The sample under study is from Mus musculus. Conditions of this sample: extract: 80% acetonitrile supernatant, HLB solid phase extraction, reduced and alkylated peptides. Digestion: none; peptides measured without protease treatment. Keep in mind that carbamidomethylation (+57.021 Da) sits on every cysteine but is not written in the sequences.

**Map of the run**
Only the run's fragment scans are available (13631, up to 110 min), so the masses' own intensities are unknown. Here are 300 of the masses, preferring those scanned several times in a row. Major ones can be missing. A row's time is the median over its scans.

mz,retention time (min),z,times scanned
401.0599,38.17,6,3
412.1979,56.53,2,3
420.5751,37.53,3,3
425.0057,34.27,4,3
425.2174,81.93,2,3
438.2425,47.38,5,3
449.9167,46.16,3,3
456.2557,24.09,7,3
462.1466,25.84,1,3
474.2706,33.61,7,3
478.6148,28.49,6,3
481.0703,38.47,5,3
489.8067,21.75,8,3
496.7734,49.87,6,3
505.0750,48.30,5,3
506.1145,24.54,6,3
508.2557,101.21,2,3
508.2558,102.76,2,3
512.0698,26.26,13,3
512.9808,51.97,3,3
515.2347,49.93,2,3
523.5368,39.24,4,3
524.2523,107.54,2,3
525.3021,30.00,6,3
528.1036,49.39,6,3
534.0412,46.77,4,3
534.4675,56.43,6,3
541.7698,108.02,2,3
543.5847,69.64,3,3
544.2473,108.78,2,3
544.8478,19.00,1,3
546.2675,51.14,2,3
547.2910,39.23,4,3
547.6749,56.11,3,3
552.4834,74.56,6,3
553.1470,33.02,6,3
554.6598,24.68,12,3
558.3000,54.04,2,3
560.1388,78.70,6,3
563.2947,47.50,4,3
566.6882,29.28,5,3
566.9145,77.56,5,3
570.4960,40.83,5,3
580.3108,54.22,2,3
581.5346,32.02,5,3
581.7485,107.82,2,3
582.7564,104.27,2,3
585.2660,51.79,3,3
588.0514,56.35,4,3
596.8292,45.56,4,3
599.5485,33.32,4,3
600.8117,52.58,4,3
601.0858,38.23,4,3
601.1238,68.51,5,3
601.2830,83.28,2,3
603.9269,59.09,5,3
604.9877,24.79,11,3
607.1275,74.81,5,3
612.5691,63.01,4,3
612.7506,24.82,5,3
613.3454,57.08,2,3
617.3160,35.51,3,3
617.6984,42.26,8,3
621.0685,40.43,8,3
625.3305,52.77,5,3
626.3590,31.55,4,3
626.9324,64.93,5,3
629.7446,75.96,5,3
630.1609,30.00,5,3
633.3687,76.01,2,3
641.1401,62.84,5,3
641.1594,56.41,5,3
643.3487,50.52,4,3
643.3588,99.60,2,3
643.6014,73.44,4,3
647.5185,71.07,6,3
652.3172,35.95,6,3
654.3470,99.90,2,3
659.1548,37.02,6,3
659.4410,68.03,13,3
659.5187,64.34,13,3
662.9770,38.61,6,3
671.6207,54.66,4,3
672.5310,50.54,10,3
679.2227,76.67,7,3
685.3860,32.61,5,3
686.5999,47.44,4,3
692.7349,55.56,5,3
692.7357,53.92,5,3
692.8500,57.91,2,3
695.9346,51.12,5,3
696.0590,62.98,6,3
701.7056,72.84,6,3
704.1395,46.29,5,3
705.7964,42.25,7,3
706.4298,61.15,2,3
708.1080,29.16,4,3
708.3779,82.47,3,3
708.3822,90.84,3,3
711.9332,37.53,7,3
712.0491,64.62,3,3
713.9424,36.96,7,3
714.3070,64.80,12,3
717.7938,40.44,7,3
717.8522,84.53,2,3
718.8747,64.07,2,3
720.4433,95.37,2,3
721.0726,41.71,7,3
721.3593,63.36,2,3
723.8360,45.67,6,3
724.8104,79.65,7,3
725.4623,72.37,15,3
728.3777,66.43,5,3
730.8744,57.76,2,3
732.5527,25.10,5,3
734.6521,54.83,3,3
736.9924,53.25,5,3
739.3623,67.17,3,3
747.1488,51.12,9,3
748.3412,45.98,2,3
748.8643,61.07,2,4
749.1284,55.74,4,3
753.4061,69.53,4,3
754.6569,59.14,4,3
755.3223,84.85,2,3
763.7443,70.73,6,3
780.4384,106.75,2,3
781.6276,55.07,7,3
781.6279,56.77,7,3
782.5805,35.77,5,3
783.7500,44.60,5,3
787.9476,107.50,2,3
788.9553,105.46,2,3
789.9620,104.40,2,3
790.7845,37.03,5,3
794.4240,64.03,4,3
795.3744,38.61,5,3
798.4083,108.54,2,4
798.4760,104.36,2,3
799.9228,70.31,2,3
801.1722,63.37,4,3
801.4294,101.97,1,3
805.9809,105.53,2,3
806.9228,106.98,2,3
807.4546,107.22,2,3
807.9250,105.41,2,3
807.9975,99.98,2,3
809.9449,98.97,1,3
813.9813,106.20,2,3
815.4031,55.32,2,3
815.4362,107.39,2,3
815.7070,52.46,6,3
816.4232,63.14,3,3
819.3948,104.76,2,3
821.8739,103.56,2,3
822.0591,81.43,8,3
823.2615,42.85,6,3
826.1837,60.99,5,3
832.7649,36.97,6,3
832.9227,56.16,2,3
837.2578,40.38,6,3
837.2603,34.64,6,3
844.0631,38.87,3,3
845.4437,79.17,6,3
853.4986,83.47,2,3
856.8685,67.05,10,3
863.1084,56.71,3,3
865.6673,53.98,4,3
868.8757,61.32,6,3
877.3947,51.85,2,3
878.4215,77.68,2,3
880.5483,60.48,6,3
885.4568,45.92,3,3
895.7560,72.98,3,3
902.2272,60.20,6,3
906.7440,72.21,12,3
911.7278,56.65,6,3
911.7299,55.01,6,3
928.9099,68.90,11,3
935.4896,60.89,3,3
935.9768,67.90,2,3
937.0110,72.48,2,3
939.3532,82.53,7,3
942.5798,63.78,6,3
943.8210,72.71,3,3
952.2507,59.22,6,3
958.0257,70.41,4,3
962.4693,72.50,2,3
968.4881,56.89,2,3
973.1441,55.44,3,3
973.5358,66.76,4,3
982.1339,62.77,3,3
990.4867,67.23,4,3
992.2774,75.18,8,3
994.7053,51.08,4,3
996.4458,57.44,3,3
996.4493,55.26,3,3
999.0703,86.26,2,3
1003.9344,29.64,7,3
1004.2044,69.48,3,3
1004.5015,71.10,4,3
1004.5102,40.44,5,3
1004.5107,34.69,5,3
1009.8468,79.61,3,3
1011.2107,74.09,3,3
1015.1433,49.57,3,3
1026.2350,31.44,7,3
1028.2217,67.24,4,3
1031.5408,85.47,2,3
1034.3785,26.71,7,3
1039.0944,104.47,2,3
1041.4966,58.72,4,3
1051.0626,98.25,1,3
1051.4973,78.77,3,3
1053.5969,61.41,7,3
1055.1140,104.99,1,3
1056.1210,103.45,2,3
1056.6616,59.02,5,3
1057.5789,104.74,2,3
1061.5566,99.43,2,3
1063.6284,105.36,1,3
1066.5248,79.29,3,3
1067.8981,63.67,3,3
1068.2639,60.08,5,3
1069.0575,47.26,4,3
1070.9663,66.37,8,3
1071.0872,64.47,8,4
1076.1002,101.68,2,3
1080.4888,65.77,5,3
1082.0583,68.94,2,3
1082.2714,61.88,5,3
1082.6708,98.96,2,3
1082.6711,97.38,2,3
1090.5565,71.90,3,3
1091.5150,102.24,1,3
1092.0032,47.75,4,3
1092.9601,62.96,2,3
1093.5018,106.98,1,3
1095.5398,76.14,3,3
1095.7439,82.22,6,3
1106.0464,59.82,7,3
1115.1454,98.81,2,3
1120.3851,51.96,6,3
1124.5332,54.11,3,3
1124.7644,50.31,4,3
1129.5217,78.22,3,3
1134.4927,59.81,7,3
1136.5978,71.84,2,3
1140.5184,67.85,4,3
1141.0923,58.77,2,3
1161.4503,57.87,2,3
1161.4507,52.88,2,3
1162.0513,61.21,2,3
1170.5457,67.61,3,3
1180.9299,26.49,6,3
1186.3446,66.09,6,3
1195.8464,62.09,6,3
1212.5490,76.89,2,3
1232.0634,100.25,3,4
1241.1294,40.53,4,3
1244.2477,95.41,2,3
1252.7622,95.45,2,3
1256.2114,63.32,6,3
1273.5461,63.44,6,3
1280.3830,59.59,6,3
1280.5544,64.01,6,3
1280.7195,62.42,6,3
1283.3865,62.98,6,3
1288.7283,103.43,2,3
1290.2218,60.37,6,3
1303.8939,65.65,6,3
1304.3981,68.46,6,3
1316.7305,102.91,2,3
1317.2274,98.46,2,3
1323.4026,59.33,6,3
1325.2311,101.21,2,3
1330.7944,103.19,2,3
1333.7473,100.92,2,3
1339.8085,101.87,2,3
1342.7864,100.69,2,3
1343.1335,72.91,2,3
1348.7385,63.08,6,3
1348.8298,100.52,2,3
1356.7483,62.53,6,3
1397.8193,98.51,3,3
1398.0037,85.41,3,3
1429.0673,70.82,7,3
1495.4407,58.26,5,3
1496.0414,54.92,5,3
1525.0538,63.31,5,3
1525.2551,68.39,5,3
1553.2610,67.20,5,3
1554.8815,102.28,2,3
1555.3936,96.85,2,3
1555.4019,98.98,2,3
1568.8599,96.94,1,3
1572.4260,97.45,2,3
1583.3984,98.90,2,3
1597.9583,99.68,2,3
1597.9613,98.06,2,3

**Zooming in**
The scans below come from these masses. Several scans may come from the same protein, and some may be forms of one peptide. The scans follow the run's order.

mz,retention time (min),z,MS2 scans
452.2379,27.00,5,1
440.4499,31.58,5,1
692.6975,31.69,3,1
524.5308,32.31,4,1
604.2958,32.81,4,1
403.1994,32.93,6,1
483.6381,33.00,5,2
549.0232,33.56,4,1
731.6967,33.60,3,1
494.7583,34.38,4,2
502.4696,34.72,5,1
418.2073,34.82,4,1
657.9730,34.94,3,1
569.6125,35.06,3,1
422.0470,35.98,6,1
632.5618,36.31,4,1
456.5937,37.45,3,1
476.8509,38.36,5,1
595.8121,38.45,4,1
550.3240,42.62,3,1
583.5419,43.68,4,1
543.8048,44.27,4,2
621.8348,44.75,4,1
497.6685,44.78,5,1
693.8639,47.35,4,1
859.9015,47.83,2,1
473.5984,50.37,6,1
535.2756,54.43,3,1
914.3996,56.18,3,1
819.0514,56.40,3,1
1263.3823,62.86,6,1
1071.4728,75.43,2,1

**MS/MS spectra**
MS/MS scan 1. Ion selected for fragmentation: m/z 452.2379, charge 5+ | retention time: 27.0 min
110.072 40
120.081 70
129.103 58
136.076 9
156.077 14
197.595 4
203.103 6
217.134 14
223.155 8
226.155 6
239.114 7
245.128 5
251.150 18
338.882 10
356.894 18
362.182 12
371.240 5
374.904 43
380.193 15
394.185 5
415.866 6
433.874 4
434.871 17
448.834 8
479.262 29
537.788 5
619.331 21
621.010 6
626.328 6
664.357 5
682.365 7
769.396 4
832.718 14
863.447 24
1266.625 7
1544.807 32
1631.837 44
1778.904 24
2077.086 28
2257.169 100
Potential peptides: {"HLEVFSPRNEGKPFPKHTH": "99%"}
Assignments: 110.072: H immonium | 120.081: F immonium | 156.077: y1 | 197.595: y3++ | 217.134: int PF-CO | 223.155: a2 | 226.155: int KP | 239.114: y2-H2O | 245.128: int PF | 251.150: b2 | 362.182: b3-H2O | 380.193: b3 | 394.185: y3 | 448.834: p-NH3^5 | 479.262: b4 | 619.331: y5 | 626.328: b5 | 682.365: int PRNEGK | 863.447: y7 | 1266.625: b11 | 1544.807: y13 | 1631.837: y14 | 1778.904: y15 | 2257.169: p

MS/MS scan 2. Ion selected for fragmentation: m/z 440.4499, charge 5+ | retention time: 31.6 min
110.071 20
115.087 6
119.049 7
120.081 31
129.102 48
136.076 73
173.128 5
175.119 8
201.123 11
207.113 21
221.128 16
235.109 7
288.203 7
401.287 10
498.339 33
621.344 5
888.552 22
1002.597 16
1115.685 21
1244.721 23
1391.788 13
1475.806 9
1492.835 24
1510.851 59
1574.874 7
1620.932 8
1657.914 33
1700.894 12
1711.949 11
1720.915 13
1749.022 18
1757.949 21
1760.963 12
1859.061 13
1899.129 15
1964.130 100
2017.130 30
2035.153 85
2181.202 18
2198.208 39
Potential peptides: {"YASQKKTFEINPRHPLIR": "99%"}
Assignments: 110.071: H immonium | 120.081: F immonium | 136.076: Y immonium | 175.119: y1 | 207.113: a2 | 235.109: b2 | 288.203: y2 | 401.287: y3 | 498.339: y4 | 888.552: y7 | 1002.597: y8 | 1115.685: y9 | 1244.721: y10 | 1391.788: y11 | 1475.806: y12-NH3 | 1492.835: y12 | 1620.932: y13 | 1700.894: b14 | 1749.022: y14 | 1859.061: y15-H2O | 1964.130: y16 | 2017.130: y17-H2O | 2035.153: y17 | 2198.208: p

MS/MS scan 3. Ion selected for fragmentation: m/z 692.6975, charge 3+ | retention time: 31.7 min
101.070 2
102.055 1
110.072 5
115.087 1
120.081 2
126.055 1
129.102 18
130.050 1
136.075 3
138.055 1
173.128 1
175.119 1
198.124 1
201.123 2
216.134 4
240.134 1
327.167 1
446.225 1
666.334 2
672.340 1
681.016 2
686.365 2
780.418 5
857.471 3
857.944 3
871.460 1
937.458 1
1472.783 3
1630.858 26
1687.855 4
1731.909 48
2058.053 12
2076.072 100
Potential peptides: {"[Acetyl]-SSKTASTNSIAQARRTVQQ": "90%"}
Assignments: 101.070: Q immonium | 102.055: a1 | 130.050: b1 | 327.167: b3-H2O | 446.225: b4 | 780.418: y14++ | 857.944: y16-NH3++ | 1472.783: y13 | 1630.858: y15 | 1731.909: y16 | 2076.072: p

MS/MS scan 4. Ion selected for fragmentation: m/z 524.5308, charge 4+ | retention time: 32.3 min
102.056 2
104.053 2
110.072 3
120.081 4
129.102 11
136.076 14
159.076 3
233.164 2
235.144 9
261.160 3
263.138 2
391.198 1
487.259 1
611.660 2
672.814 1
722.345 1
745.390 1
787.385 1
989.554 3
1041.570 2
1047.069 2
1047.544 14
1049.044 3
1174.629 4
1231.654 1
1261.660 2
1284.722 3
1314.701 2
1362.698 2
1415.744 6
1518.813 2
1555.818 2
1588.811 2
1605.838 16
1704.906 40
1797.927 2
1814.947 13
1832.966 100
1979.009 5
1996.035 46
Potential peptides: {"VYQVSRTSGGAGGLGSLRSSR": "90%"}
Assignments: 136.076: Y immonium | 235.144: a2 | 263.138: b2 | 391.198: b3 | 611.660: y19+++ | 745.390: y7-NH3 | 989.554: y10 | 1174.629: y13 | 1261.660: y14 | 1362.698: y15 | 1518.813: y16 | 1588.811: y17-NH3 | 1605.838: y17 | 1704.906: y18 | 1814.947: y19-H2O | 1832.966: y19 | 1979.009: y20-NH3 | 1996.035: y20

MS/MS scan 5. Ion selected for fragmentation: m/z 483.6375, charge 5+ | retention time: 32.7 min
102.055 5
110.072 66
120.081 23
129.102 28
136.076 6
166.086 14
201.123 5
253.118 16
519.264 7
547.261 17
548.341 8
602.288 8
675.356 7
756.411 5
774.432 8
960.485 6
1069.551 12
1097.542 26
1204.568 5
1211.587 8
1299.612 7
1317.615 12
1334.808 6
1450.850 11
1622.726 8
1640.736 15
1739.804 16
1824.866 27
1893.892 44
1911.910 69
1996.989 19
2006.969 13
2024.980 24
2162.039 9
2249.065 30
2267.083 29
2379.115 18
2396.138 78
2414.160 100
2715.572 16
Potential peptides: {"FRGGEKVGEHNGGRDLDSLHSF": "99%"}
Assignments: 102.055: E immonium | 110.072: H immonium | 120.081: F immonium | 166.086: y1 | 201.123: int SL | 253.118: y2 | 519.264: a5 | 547.261: b5 | 602.288: y11++ | 675.356: b6 | 756.411: b7-H2O | 960.485: b9 | 1069.551: a10 | 1097.542: b10 | 1211.587: b11 | 1299.612: y12-H2O | 1317.615: y12 | 1622.726: y15-H2O | 1640.736: y15 | 1739.804: y16 | 1824.866: b17 | 1893.892: b18-H2O | 1911.910: b18 | 1996.989: a19 | 2006.969: b19-H2O | 2024.980: b19 | 2162.039: b20 | 2249.065: b21 | 2267.083: y21 | 2414.160: p

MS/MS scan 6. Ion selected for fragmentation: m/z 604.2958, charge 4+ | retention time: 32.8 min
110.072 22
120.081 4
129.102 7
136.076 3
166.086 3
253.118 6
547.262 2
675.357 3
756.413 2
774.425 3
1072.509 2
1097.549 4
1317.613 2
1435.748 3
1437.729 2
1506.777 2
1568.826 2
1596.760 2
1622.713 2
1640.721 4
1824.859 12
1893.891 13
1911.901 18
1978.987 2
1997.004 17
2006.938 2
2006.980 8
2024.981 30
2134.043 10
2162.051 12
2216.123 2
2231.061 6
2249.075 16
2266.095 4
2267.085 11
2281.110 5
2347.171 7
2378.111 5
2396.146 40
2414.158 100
Same neutral mass as scan 5, in a different charge state and at about the same time. The peaks in common include that scan's b18, b19, b20, b21, y1, y2, y12 and y21.
Potential peptides: {"FRGGEKVGEHNGGRDLDSLHSF": "99%"}
Assignments: 110.072: H immonium | 120.081: F immonium | 166.086: y1 | 253.118: y2 | 547.262: b5 | 675.357: b6 | 756.413: b7-H2O | 774.425: b7 | 1072.509: y9-NH3 | 1097.549: b10 | 1317.613: y12 | 1596.760: b15 | 1622.713: y15-H2O | 1824.859: b17 | 1893.891: b18-H2O | 1911.901: b18 | 2006.980: b19-H2O | 2024.981: b19 | 2134.043: a20 | 2162.051: b20 | 2231.061: b21-H2O | 2249.075: b21 | 2267.085: y21 | 2414.158: p

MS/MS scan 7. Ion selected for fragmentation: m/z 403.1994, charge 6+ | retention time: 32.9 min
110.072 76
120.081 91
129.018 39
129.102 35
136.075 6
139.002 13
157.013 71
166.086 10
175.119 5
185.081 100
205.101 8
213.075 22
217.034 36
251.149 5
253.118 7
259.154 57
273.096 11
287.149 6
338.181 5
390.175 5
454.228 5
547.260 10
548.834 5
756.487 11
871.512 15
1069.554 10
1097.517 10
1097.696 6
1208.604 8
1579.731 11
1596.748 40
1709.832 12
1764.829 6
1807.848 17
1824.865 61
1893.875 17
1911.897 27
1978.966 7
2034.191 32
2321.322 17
The same neutral mass as scan 6, at another charge and at about the same time. Shared peaks include scan 6's b5, b15, b17, b18, y1 and y2.
Potential peptides: {"FRGGEKVGEHNGGRDLDSLHSF": "90%"}
Assignments: 110.072: H immonium | 120.081: F immonium | 166.086: y1 | 251.149: int LH | 253.118: y2 | 287.149: b2-NH3 | 338.181: b6++ | 390.175: y3 | 547.260: b5 | 1579.731: b15-NH3 | 1596.748: b15 | 1709.832: b16 | 1807.848: b17-NH3 | 1824.865: b17 | 1893.875: b18-H2O | 1911.897: b18

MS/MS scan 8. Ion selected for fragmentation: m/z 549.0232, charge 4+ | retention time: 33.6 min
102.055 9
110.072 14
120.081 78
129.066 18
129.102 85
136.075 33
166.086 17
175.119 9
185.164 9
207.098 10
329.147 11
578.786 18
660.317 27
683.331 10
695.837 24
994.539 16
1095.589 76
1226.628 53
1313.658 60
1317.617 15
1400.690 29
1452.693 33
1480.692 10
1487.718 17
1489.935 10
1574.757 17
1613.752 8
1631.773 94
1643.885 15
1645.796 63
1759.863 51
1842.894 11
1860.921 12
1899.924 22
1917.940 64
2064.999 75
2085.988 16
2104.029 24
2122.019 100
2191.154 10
Potential peptides: {"AGFGTKGSSSSMTSRVYQVSR": "99%"}
Assignments: 120.081: F immonium | 129.066: b2 | 136.075: Y immonium | 175.119: y1 | 994.539: y8 | 1095.589: y9 | 1226.628: y10 | 1313.658: y11 | 1400.690: y12 | 1487.718: y13 | 1574.757: y14 | 1613.752: y15-H2O | 1631.773: y15 | 1759.863: y16 | 1842.894: y17-H2O | 1860.921: y17 | 1899.924: y18-H2O | 1917.940: y18 | 2064.999: y19 | 2104.029: y20-H2O | 2122.019: y20

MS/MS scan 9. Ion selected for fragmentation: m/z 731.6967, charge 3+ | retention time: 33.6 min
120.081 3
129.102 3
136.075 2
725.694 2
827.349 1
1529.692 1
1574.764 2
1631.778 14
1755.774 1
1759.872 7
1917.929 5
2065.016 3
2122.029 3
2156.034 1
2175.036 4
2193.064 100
Same neutral mass as scan 8, at another charge and at about the same time. Recurring here: that scan's y14, y15, y16, y18, y19 and y20.
Potential peptides: {"AGFGTKGSSSSMTSRVYQVSR": "90%"}
Assignments: 120.081: F immonium | 136.075: Y immonium | 725.694: p-H2O+++ | 1574.764: y14 | 1631.778: y15 | 1759.872: y16 | 1917.929: y18 | 2065.016: y19 | 2122.029: y20 | 2193.064: p

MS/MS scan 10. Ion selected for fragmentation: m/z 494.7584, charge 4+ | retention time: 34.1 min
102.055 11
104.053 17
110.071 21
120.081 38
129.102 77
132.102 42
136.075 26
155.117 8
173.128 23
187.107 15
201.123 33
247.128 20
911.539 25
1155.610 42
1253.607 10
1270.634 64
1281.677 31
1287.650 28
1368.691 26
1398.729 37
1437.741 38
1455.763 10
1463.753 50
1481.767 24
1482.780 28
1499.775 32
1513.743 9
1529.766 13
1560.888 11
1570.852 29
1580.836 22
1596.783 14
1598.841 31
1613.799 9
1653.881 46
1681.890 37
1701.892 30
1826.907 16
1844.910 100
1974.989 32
Potential peptides: {"LRRIKEDEDDKTVMDL": "99%"}
Assignments: 102.055: E immonium | 104.053: M immonium | 132.102: y1 | 173.128: int TV-CO | 201.123: int TV | 247.128: y2 | 911.539: b7 | 1155.610: b9 | 1253.607: b10-NH3 | 1270.634: b10 | 1398.729: b11 | 1481.767: b12-H2O | 1482.780: b12-H2O 13C | 1499.775: b12 | 1570.852: a13 | 1580.836: b13-H2O | 1598.841: b13 | 1826.907: b15-H2O | 1844.910: b15

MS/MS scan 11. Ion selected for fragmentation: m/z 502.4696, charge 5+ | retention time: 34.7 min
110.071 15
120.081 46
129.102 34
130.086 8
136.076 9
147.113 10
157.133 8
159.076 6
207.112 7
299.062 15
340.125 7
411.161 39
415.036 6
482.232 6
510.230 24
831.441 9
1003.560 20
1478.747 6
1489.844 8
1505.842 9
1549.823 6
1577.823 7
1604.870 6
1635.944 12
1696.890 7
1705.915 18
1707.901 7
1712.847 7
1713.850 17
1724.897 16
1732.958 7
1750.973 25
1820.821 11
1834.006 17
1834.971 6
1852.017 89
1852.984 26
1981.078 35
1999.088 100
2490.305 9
Potential peptides: {"HSDAVFTDNYTRLRKQMAVKK": "90%"}
Assignments: 110.071: H immonium | 120.081: F immonium | 129.102: y1-H2O | 130.086: y1-NH3 | 136.076: Y immonium | 147.113: y1 | 340.125: b3 | 411.161: b4 | 482.232: a5 | 510.230: b5 | 1635.944: y13 | 1732.958: y14-H2O | 1750.973: y14 | 1834.006: y15-H2O | 1852.017: y15 | 1981.078: y16-H2O | 1999.088: y16

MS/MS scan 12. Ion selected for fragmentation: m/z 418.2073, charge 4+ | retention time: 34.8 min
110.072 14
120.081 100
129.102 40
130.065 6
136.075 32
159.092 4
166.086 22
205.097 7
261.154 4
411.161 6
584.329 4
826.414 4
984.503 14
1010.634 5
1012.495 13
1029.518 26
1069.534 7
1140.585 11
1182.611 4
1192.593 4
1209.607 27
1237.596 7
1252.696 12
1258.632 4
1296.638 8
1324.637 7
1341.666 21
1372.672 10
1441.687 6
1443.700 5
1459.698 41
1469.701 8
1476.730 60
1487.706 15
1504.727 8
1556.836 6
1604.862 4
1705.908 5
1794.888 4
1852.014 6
Potential peptides: {"PREDRATWKSNYF": "90%"}
Assignments: 120.081: F immonium | 136.075: Y immonium | 159.092: W immonium | 166.086: y1 | 826.414: b7 | 984.503: a8 | 1012.495: b8 | 1140.585: b9 | 1209.607: b10-H2O | 1324.637: b11-NH3 | 1341.666: b11 | 1476.730: a12 | 1487.706: b12-NH3 | 1504.727: b12

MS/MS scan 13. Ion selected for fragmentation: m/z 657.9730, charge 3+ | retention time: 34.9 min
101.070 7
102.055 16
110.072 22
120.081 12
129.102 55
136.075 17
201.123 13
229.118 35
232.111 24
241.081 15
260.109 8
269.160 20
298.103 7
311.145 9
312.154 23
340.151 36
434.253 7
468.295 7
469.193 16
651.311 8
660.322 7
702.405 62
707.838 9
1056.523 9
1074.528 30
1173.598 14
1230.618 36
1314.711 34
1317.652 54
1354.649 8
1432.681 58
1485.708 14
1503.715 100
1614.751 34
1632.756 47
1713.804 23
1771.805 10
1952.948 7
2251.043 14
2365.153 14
Potential peptides: {"[Gln->pyro-Glu]-QEVEADSGVEQDPHAKHL": "99%"}
Assignments: 101.070: Q immonium | 102.055: E immonium | 110.072: H immonium | 201.123: int EV-CO | 229.118: int EV | 241.081: b2 | 269.160: y2 | 312.154: a3 | 340.151: b3 | 434.253: int PHAK | 468.295: y4 | 469.193: b4 | 702.405: y6 | 707.838: y13-H2O++ | 1056.523: y9-H2O | 1074.528: y9 | 1173.598: y10 | 1230.618: y11 | 1317.652: y12 | 1432.681: y13 | 1485.708: y14-H2O | 1503.715: y14 | 1614.751: y15-H2O | 1632.756: y15 | 1713.804: y16-H2O

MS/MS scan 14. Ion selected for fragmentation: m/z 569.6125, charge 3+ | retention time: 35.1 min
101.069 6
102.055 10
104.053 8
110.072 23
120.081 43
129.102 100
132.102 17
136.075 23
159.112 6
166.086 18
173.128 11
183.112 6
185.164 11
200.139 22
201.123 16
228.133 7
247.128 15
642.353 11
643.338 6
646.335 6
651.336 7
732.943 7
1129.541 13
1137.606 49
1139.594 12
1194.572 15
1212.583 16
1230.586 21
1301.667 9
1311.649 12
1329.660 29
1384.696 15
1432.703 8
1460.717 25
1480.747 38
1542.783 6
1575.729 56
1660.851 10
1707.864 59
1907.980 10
Compared with scan 10, the neutral mass is about 269.19 Da lighter. Shared peaks include scan 10's y1 and y2. Shifted by that mass: scan 10's b7 to 642.353 (b5 here), b11 to 1129.541 (b9 here), b12 to 1230.586 (b10 here), b13 to 1329.660 (b11 here), b15 to 1575.729 (b13 here).
Potential peptides: {"RIKEDEDDKTVMDL": "90%"}
Assignments: 102.055: E immonium | 104.053: M immonium | 132.102: y1 | 247.128: y2 | 642.353: b5 | 1129.541: b9 | 1212.583: b10-H2O | 1230.586: b10 | 1301.667: a11 | 1311.649: b11-H2O | 1329.660: b11 | 1432.703: a12 | 1460.717: b12 | 1575.729: b13

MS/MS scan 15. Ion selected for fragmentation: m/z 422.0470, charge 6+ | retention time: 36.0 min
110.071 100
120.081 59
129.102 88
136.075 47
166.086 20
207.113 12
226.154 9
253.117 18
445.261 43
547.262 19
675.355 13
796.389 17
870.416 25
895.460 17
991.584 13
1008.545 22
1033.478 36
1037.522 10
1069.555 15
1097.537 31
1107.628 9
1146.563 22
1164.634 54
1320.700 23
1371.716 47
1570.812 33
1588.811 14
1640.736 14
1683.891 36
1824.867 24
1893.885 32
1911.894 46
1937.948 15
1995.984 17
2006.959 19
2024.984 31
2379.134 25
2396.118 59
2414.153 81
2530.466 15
Against scan 6, the neutral mass is about 113.08 Da heavier. Shared peaks include that scan's y1 and y2. Shifted by that mass: that scan's b17 to 1937.948 (b18 here), b18 to 2024.984 (b19 here).
Potential peptides: {"LFRGGEKVGEHNGGRDLDSLHSF": "90%"}
Assignments: 110.071: H immonium | 120.081: F immonium | 166.086: y1 | 253.117: y2 | 870.416: y16++ | 1146.563: y10 | 1640.736: y15 | 1937.948: b18 | 2006.959: b19-H2O | 2024.984: b19 | 2396.118: y22-H2O | 2414.153: y22

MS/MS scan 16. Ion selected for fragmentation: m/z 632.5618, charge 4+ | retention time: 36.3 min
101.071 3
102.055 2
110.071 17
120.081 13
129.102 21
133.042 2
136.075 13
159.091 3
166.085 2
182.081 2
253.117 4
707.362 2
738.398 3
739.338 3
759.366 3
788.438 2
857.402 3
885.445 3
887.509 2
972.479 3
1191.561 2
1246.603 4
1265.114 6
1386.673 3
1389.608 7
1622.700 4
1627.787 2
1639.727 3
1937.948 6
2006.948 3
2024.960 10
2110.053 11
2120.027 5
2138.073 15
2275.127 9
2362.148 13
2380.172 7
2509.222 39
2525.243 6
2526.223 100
Same neutral mass as scan 15, in a different charge state and at about the same time. The peaks in common include scan 15's b18, b19, y1 and y2.
Potential peptides: {"LFRGGEKVGEHNGGRDLDSLHSF": "90%"}
Assignments: 102.055: E immonium | 110.071: H immonium | 120.081: F immonium | 166.085: y1 | 253.117: y2 | 788.438: b7 | 887.509: b8 | 1937.948: b18 | 2006.948: b19-H2O | 2024.960: b19 | 2120.027: b20-H2O | 2138.073: b20 | 2275.127: b21 | 2362.148: b22

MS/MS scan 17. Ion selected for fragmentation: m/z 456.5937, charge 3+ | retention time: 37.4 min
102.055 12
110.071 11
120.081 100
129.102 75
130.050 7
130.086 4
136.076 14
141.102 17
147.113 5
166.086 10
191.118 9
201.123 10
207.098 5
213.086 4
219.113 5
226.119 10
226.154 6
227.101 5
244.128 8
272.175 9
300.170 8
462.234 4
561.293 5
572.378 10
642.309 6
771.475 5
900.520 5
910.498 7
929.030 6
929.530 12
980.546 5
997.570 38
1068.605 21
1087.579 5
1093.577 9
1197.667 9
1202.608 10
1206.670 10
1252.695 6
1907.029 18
Potential peptides: {"LWAPEQAPLKSK": "99%"}
Assignments: 102.055: E immonium | 129.102: y1-H2O | 130.086: y1-NH3 | 147.113: y1 | 272.175: a2 | 300.170: b2 | 572.378: y5 | 771.475: y7 | 900.520: y8 | 980.546: y9-NH3 | 997.570: y9 | 1068.605: y10

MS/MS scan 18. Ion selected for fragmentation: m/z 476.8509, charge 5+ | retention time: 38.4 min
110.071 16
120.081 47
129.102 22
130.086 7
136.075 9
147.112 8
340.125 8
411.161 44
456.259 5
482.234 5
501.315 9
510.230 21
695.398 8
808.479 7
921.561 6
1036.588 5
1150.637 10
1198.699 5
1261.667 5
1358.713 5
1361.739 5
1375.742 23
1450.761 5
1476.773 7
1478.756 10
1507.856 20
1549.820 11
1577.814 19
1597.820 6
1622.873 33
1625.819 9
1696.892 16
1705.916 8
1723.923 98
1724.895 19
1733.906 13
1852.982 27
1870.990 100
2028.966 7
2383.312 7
Against scan 11, the neutral mass is about 128.09 Da lighter. Shared peaks include that scan's b3, b4, b5 and y1. Moved by the same mass: scan 11's y13 to 1507.856 (y12 here), y14 to 1622.873 (y13 here), y15 to 1723.923 (y14 here), y16 to 1870.990 (y15 here).
Potential peptides: {"HSDAVFTDNYTRLRKQMAVK": "90%"}
Assignments: 110.071: H immonium | 120.081: F immonium | 129.102: y1-H2O | 130.086: y1-NH3 | 136.075: Y immonium | 147.112: y1 | 340.125: b3 | 411.161: b4 | 482.234: a5 | 510.230: b5 | 1507.856: y12 | 1622.873: y13 | 1705.916: y14-H2O | 1723.923: y14 | 1852.982: y15-H2O | 1870.990: y15

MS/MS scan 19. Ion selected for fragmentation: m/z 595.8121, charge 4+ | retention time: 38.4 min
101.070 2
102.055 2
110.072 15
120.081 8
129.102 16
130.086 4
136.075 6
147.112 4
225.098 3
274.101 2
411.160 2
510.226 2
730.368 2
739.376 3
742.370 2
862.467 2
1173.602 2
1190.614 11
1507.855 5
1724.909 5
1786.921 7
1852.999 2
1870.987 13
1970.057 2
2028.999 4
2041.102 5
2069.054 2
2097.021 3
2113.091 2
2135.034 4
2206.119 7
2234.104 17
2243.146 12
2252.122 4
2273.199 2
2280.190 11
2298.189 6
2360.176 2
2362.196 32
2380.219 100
Same neutral mass as scan 18, in a different charge state and at about the same time. The peaks in common include scan 18's b4, b5, y1, y12 and y15.
Potential peptides: {"HSDAVFTDNYTRLRKQMAVK": "90%"}
Assignments: 101.070: Q immonium | 110.072: H immonium | 120.081: F immonium | 129.102: y1-H2O | 130.086: y1-NH3 | 136.075: Y immonium | 147.112: y1 | 225.098: b2 | 274.101: int SDA | 411.160: b4 | 510.226: b5 | 862.467: y14++ | 1190.614: p++ | 1507.855: y12 | 1870.987: y15 | 1970.057: y16 | 2041.102: y17 | 2135.034: b18 | 2206.119: a19 | 2234.104: b19 | 2243.146: y19 | 2380.219: p

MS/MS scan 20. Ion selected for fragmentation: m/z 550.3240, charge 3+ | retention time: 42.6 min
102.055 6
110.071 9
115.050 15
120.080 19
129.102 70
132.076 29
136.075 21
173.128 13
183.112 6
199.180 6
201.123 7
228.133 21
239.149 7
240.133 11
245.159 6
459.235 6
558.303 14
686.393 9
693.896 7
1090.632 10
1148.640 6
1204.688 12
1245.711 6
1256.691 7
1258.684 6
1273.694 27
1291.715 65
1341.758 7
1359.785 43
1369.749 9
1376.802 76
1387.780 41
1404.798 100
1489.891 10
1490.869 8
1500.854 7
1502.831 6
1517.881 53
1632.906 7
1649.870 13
Potential peptides: {"KQMAVKKYLNSILN-[Amidated]": "99%"}
Assignments: 115.050: y1-NH3 | 120.080: b2-H2O++ | 132.076: y1 | 136.075: Y immonium | 173.128: int SI-CO | 183.112: int SI-H2O | 201.123: int SI | 228.133: y2-NH3 | 239.149: b2-H2O | 240.133: b2-NH3 | 245.159: y2 | 459.235: b4 | 558.303: b5 | 686.393: b6 | 693.896: b12-H2O++ | 1090.632: b9 | 1204.688: b10 | 1273.694: b11-H2O | 1291.715: b11 | 1376.802: a12 | 1387.780: b12-NH3 | 1404.798: b12 | 1489.891: a13 | 1500.854: b13-NH3 | 1502.831: y13-H2O | 1517.881: b13

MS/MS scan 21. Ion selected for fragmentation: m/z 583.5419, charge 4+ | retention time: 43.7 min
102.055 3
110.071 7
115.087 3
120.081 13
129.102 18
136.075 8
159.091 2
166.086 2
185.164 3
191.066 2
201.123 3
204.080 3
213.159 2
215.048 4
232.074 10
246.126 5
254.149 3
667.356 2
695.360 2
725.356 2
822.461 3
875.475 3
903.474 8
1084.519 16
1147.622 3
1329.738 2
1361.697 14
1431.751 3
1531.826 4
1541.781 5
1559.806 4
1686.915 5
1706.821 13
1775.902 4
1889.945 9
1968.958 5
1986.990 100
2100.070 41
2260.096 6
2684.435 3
Potential peptides: {"ACLPNLERVGHPKERCFTF": "90%"}
Assignments: 102.055: E immonium | 110.071: H immonium | 120.081: F immonium | 166.086: y1 | 204.080: a2 | 232.074: b2 | 1084.519: y8 | 1775.902: y14 | 1889.945: y15 | 1986.990: y16 | 2100.070: y17 | 2260.096: y18

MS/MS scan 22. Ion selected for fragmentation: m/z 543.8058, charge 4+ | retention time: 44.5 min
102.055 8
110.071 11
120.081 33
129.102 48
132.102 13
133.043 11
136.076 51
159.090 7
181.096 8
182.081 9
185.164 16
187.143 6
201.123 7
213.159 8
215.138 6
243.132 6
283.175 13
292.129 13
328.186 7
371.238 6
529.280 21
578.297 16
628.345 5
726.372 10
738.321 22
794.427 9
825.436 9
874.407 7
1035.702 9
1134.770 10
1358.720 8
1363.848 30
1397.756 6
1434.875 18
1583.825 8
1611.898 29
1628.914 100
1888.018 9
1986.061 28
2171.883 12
Potential peptides: {"[Acetyl]-AAIRKKLVIVGDGACGKTCL": "90%"}
Assignments: 132.102: y1 | 133.043: C(cam) immonium | 283.175: b5-NH3++ | 292.129: y2 | 578.297: y5 | 738.321: y6 | 1035.702: b9 | 1134.770: b10 | 1363.848: b13 | 1434.875: b14

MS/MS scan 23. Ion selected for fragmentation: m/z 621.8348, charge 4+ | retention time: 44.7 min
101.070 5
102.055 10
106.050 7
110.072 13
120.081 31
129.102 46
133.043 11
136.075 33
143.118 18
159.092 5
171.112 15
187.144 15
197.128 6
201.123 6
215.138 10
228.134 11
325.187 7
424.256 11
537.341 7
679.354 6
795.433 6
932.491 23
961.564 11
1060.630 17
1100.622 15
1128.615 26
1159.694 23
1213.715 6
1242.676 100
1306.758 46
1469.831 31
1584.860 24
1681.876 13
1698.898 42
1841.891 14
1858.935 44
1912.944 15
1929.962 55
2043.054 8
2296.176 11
Potential peptides: {"VAGLTIACNDYFVVNMKQKGKK": "99%"}
Assignments: 101.070: Q immonium | 120.081: F immonium | 129.102: y1-H2O | 133.043: C(cam) immonium | 136.075: Y immonium | 143.118: a2 | 171.112: b2 | 187.144: int LT-CO | 197.128: int LT-H2O | 215.138: int LT | 228.134: b3 | 424.256: y7++ | 537.341: b6-H2O | 961.564: y8 | 1060.630: y9 | 1159.694: y10 | 1306.758: y11 | 1469.831: y12 | 1584.860: y13 | 1681.876: y14-NH3 | 1698.898: y14 | 1841.891: y15-NH3 | 1858.935: y15 | 1912.944: y16-NH3 | 1929.962: y16 | 2043.054: y17 | 2296.176: y20-H2O

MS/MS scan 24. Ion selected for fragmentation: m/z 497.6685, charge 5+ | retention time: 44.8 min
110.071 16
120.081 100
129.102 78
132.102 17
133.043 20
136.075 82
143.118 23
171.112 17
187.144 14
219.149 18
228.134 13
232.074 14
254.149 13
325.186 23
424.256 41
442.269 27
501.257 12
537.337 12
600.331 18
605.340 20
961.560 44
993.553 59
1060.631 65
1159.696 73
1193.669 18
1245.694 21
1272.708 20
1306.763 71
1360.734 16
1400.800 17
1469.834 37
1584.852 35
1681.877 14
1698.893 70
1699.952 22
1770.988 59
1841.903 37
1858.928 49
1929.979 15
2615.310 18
Same neutral mass as scan 23, in a different charge state and at about the same time. The peaks in common include that scan's y9, y10, y11, y12, y13, y14, y15 and y16.
Potential peptides: {"VAGLTIACNDYFVVNMKQKGKK": "99%"}
Assignments: 120.081: F immonium | 129.102: y1-H2O | 133.043: C(cam) immonium | 136.075: Y immonium | 143.118: a2 | 171.112: b2 | 228.134: b3 | 232.074: int AC | 442.269: b5 | 537.337: b6-H2O | 961.560: y8 | 1060.631: y9 | 1159.696: y10 | 1306.763: y11 | 1469.834: y12 | 1584.852: y13 | 1681.877: y14-NH3 | 1698.893: y14 | 1841.903: y15-NH3 | 1858.928: y15 | 1929.979: y16

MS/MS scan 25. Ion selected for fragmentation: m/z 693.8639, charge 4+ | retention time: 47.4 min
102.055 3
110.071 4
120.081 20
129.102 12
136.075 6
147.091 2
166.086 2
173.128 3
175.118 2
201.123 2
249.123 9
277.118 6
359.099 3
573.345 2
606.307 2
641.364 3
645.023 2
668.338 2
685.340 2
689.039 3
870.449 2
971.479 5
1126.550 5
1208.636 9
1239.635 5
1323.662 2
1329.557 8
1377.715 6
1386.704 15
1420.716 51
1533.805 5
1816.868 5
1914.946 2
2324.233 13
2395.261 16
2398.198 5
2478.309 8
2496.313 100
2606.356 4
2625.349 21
Potential peptides: {"FETATLRSGYLLPDTKAYGDRIER": "90%"}
Assignments: 102.055: E immonium | 120.081: F immonium | 136.075: Y immonium | 175.118: y1 | 249.123: a2 | 277.118: b2 | 573.345: y4 | 1126.550: b10 | 1208.636: y10 | 1239.635: b11 | 1323.662: y11 | 1420.716: y12 | 1533.805: y13 | 2324.233: y20 | 2395.261: y21 | 2478.309: y22-H2O | 2496.313: y22 | 2625.349: y23

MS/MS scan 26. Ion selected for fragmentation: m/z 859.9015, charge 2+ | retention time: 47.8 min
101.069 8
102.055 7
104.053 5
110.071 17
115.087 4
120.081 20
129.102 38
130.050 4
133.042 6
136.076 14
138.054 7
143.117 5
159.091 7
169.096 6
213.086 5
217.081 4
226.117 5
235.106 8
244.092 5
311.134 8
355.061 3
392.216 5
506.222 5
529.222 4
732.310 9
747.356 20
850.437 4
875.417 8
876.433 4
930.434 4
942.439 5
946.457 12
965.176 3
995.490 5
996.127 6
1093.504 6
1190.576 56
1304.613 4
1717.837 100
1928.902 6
Potential peptides: {"VADENPFAQGALRSED": "90%"}
Assignments: 101.069: Q immonium | 102.055: E immonium | 120.081: F immonium | 143.117: a2 | 506.222: y4 | 529.222: b5 | 747.356: y7 | 875.417: y8 | 946.457: y9 | 1093.504: y10 | 1190.576: y11 | 1304.613: y12

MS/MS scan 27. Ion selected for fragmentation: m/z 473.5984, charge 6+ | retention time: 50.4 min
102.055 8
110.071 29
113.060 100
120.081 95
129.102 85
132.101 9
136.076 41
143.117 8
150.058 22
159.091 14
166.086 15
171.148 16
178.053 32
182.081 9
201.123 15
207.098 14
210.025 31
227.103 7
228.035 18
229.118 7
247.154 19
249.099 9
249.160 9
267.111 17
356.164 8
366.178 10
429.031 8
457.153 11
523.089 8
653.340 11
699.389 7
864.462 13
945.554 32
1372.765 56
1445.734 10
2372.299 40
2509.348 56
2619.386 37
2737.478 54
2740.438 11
Potential peptides: {"VVEHPEFLKAGKEPGLQIWRVEKF": "90%"}
Assignments: 102.055: E immonium | 110.071: H immonium | 120.081: F immonium | 159.091: W immonium | 166.086: y1 | 171.148: a2 | 366.178: int VEH | 864.462: y6 | 1372.765: y11 | 2372.299: y20 | 2509.348: y21 | 2737.478: y23

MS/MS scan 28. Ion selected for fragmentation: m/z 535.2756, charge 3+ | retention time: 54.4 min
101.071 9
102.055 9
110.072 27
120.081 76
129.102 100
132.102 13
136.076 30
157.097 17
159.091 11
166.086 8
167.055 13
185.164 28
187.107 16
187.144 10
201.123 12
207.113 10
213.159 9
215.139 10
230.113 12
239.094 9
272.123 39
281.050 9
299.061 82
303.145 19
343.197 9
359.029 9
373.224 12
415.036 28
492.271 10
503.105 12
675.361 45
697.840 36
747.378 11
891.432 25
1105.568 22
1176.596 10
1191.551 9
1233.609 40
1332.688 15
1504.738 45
Potential peptides: {"VGDVGATITDPFKHF": "99%"}
Assignments: 110.072: H immonium | 120.081: F immonium | 129.102: a2 | 157.097: b2 | 166.086: y1 | 187.144: int TI-CO | 215.139: int TI | 230.113: int GAT | 272.123: b3 | 303.145: y2 | 343.197: int GATI | 373.224: int PFK | 675.361: y5 | 891.432: y7 | 1105.568: y9 | 1176.596: y10 | 1233.609: y11 | 1332.688: y12 | 1504.738: y14

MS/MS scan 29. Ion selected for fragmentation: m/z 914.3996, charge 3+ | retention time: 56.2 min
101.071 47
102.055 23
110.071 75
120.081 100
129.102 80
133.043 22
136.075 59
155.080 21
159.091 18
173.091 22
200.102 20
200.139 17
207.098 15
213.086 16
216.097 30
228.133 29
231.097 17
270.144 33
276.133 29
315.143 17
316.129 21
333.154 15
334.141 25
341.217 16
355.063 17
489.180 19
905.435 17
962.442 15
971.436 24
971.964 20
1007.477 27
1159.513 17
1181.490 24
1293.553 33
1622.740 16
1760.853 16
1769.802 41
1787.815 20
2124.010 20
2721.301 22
Potential peptides: {"QQTHTGEKPYTCHYCGKSFSHTS": "35%", "TVFQKNKNSSDFSSGDGSNFCTQW": "20%", "something unlisted": "45%"}
Assignments (top candidate): 101.071: a1 | 102.055: E immonium | 110.071: H immonium | 120.081: F immonium | 133.043: C(cam) immonium | 136.075: Y immonium | 207.098: y2 | 216.097: y4++ | 333.154: y6++ | 971.436: y16-H2O++ | 1007.477: b9 | 1293.553: y11-NH3

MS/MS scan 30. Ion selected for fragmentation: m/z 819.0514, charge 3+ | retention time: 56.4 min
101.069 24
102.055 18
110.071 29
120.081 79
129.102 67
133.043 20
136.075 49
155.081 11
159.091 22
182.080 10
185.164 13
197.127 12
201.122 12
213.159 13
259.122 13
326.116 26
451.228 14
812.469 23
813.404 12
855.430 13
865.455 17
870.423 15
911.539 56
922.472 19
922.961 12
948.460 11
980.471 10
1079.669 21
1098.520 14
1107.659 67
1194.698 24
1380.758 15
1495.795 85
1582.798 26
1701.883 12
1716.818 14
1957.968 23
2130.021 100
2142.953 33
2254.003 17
Potential peptides: {"RVVRATEVPVSWDSFNNGDCF": "99%"}
Assignments: 102.055: E immonium | 120.081: b2-NH3++ | 133.043: C(cam) immonium | 159.091: W immonium | 197.127: int VP | 326.116: y2 | 812.469: b7 | 865.455: b15++ | 911.539: b8 | 922.472: b16++ | 1079.669: a10 | 1107.659: b10 | 1194.698: b11 | 1380.758: b12 | 1495.795: b13 | 1957.968: b17 | 2130.021: b19

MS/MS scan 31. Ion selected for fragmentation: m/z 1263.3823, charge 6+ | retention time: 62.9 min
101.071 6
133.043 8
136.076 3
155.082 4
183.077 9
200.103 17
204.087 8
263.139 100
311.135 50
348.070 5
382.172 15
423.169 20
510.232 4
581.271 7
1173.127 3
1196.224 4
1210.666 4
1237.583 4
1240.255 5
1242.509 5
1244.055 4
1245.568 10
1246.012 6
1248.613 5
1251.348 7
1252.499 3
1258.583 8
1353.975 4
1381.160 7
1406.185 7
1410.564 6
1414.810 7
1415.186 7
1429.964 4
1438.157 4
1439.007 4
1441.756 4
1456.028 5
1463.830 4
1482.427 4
Potential peptides: no reliable match

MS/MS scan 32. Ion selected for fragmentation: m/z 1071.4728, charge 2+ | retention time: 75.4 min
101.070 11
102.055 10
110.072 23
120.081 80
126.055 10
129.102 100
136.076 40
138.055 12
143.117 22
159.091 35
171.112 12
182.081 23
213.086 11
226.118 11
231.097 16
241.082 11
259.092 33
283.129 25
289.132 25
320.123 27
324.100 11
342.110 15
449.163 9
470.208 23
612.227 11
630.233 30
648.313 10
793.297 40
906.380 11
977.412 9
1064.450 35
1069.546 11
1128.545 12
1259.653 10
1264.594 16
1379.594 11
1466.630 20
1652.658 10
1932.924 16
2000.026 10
Potential peptides: {"GIFGDWSDSISALYCKCY": "99%"}
Assignments: 120.081: F immonium | 136.076: Y immonium | 143.117: a2 | 159.091: W immonium | 171.112: b2 | 182.081: y1 | 289.132: int CK | 320.123: int FGD | 324.100: y2-H2O | 342.110: y2 | 449.163: int CKC | 470.208: y3 | 612.227: y4-H2O | 630.233: y4 | 793.297: y5 | 906.380: y6 | 977.412: y7 | 1064.450: y8 | 1379.594: y11 | 1466.630: y12

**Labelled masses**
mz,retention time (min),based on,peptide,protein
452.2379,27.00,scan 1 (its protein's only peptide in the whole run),HLEVFSPRNEGKPFPKHTH,Dsg2 (rests on one peptide)
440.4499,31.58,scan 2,YASQKKTFEINPRHPLIR,Hsp90b1
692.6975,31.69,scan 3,[Acetyl]-SSKTASTNSIAQARRTVQQ,Gng12
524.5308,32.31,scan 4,VYQVSRTSGGAGGLGSLRSSR,Des
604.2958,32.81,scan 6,FRGGEKVGEHNGGRDLDSLHSF,Txndc5
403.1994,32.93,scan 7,FRGGEKVGEHNGGRDLDSLHSF,Txndc5
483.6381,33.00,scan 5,FRGGEKVGEHNGGRDLDSLHSF,Txndc5
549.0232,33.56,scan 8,AGFGTKGSSSSMTSRVYQVSR,Des
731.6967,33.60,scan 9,AGFGTKGSSSSMTSRVYQVSR,Des
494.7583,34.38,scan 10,LRRIKEDEDDKTVMDL,Hsp90b1
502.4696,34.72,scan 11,HSDAVFTDNYTRLRKQMAVKK,Vip
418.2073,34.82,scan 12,PREDRATWKSNYF,Rplp0
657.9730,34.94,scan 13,[Gln->pyro-Glu]-QEVEADSGVEQDPHAKHL,Txndc5
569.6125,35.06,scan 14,RIKEDEDDKTVMDL,Hsp90b1
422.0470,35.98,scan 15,LFRGGEKVGEHNGGRDLDSLHSF,Txndc5
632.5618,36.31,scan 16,LFRGGEKVGEHNGGRDLDSLHSF,Txndc5
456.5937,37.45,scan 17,LWAPEQAPLKSK,Dstn
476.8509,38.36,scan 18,HSDAVFTDNYTRLRKQMAVK,Vip
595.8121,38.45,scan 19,HSDAVFTDNYTRLRKQMAVK,Vip
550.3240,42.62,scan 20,KQMAVKKYLNSILN-[Amidated],Vip
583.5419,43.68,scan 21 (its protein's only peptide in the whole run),ACLPNLERVGHPKERCFTF,Cyb5r3 (rests on one peptide)
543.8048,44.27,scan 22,[Acetyl]-AAIRKKLVIVGDGACGKTCL,Rhoa (or a close relative)
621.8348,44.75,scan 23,VAGLTIACNDYFVVNMKQKGKK,S100a10
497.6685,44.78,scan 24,VAGLTIACNDYFVVNMKQKGKK,S100a10
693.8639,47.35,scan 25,FETATLRSGYLLPDTKAYGDRIER,Hsp90b1
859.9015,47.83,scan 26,VADENPFAQGALRSED,Gsn
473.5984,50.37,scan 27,VVEHPEFLKAGKEPGLQIWRVEKF,Gsn
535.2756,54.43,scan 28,VGDVGATITDPFKHF,Dstn
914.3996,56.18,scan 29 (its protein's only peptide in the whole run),QQTHTGEKPYTCHYCGKSFSHTS (only a guess),"Zfp175, if the peptide is right (rests on one peptide)"
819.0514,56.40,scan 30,RVVRATEVPVSWDSFNNGDCF,Gsn
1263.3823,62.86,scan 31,unknown,-
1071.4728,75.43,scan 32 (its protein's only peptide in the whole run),GIFGDWSDSISALYCKCY,Sycn (rests on one peptide)

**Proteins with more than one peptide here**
- Scans 2, 10, 14 and 25: 4 peptides of Endoplasmin (Hsp90b1, P08113). These scans cover residues 678-695, 698-713 and 718-741 of its 802 residues.
- Scans 4, 8 and 9: 2 peptides of Desmin (Des, P31001). These scans cover residues 38-73 of its 469 residues.
- Scans 5, 6, 7, 13, 15 and 16: 3 peptides of Thioredoxin domain-containing protein 5 (Txndc5, Q91W90). These scans cover residues 34-51 and 386-408 of its 417 residues.
- Scans 11, 18, 19 and 20: 3 peptides of VIP peptides (Vip, P32648). These scans cover residues 125-152 of its 170 residues.
- Scans 17 and 28: 2 peptides of Destrin (Dstn, Q9R0P5). These scans cover residues 57-71 and 103-114 of its 165 residues.
- Scans 26, 27 and 30: 3 peptides of Gelsolin (Gsn, P13020). These scans cover residues 51-74, 194-214 and 313-328 of its 780 residues.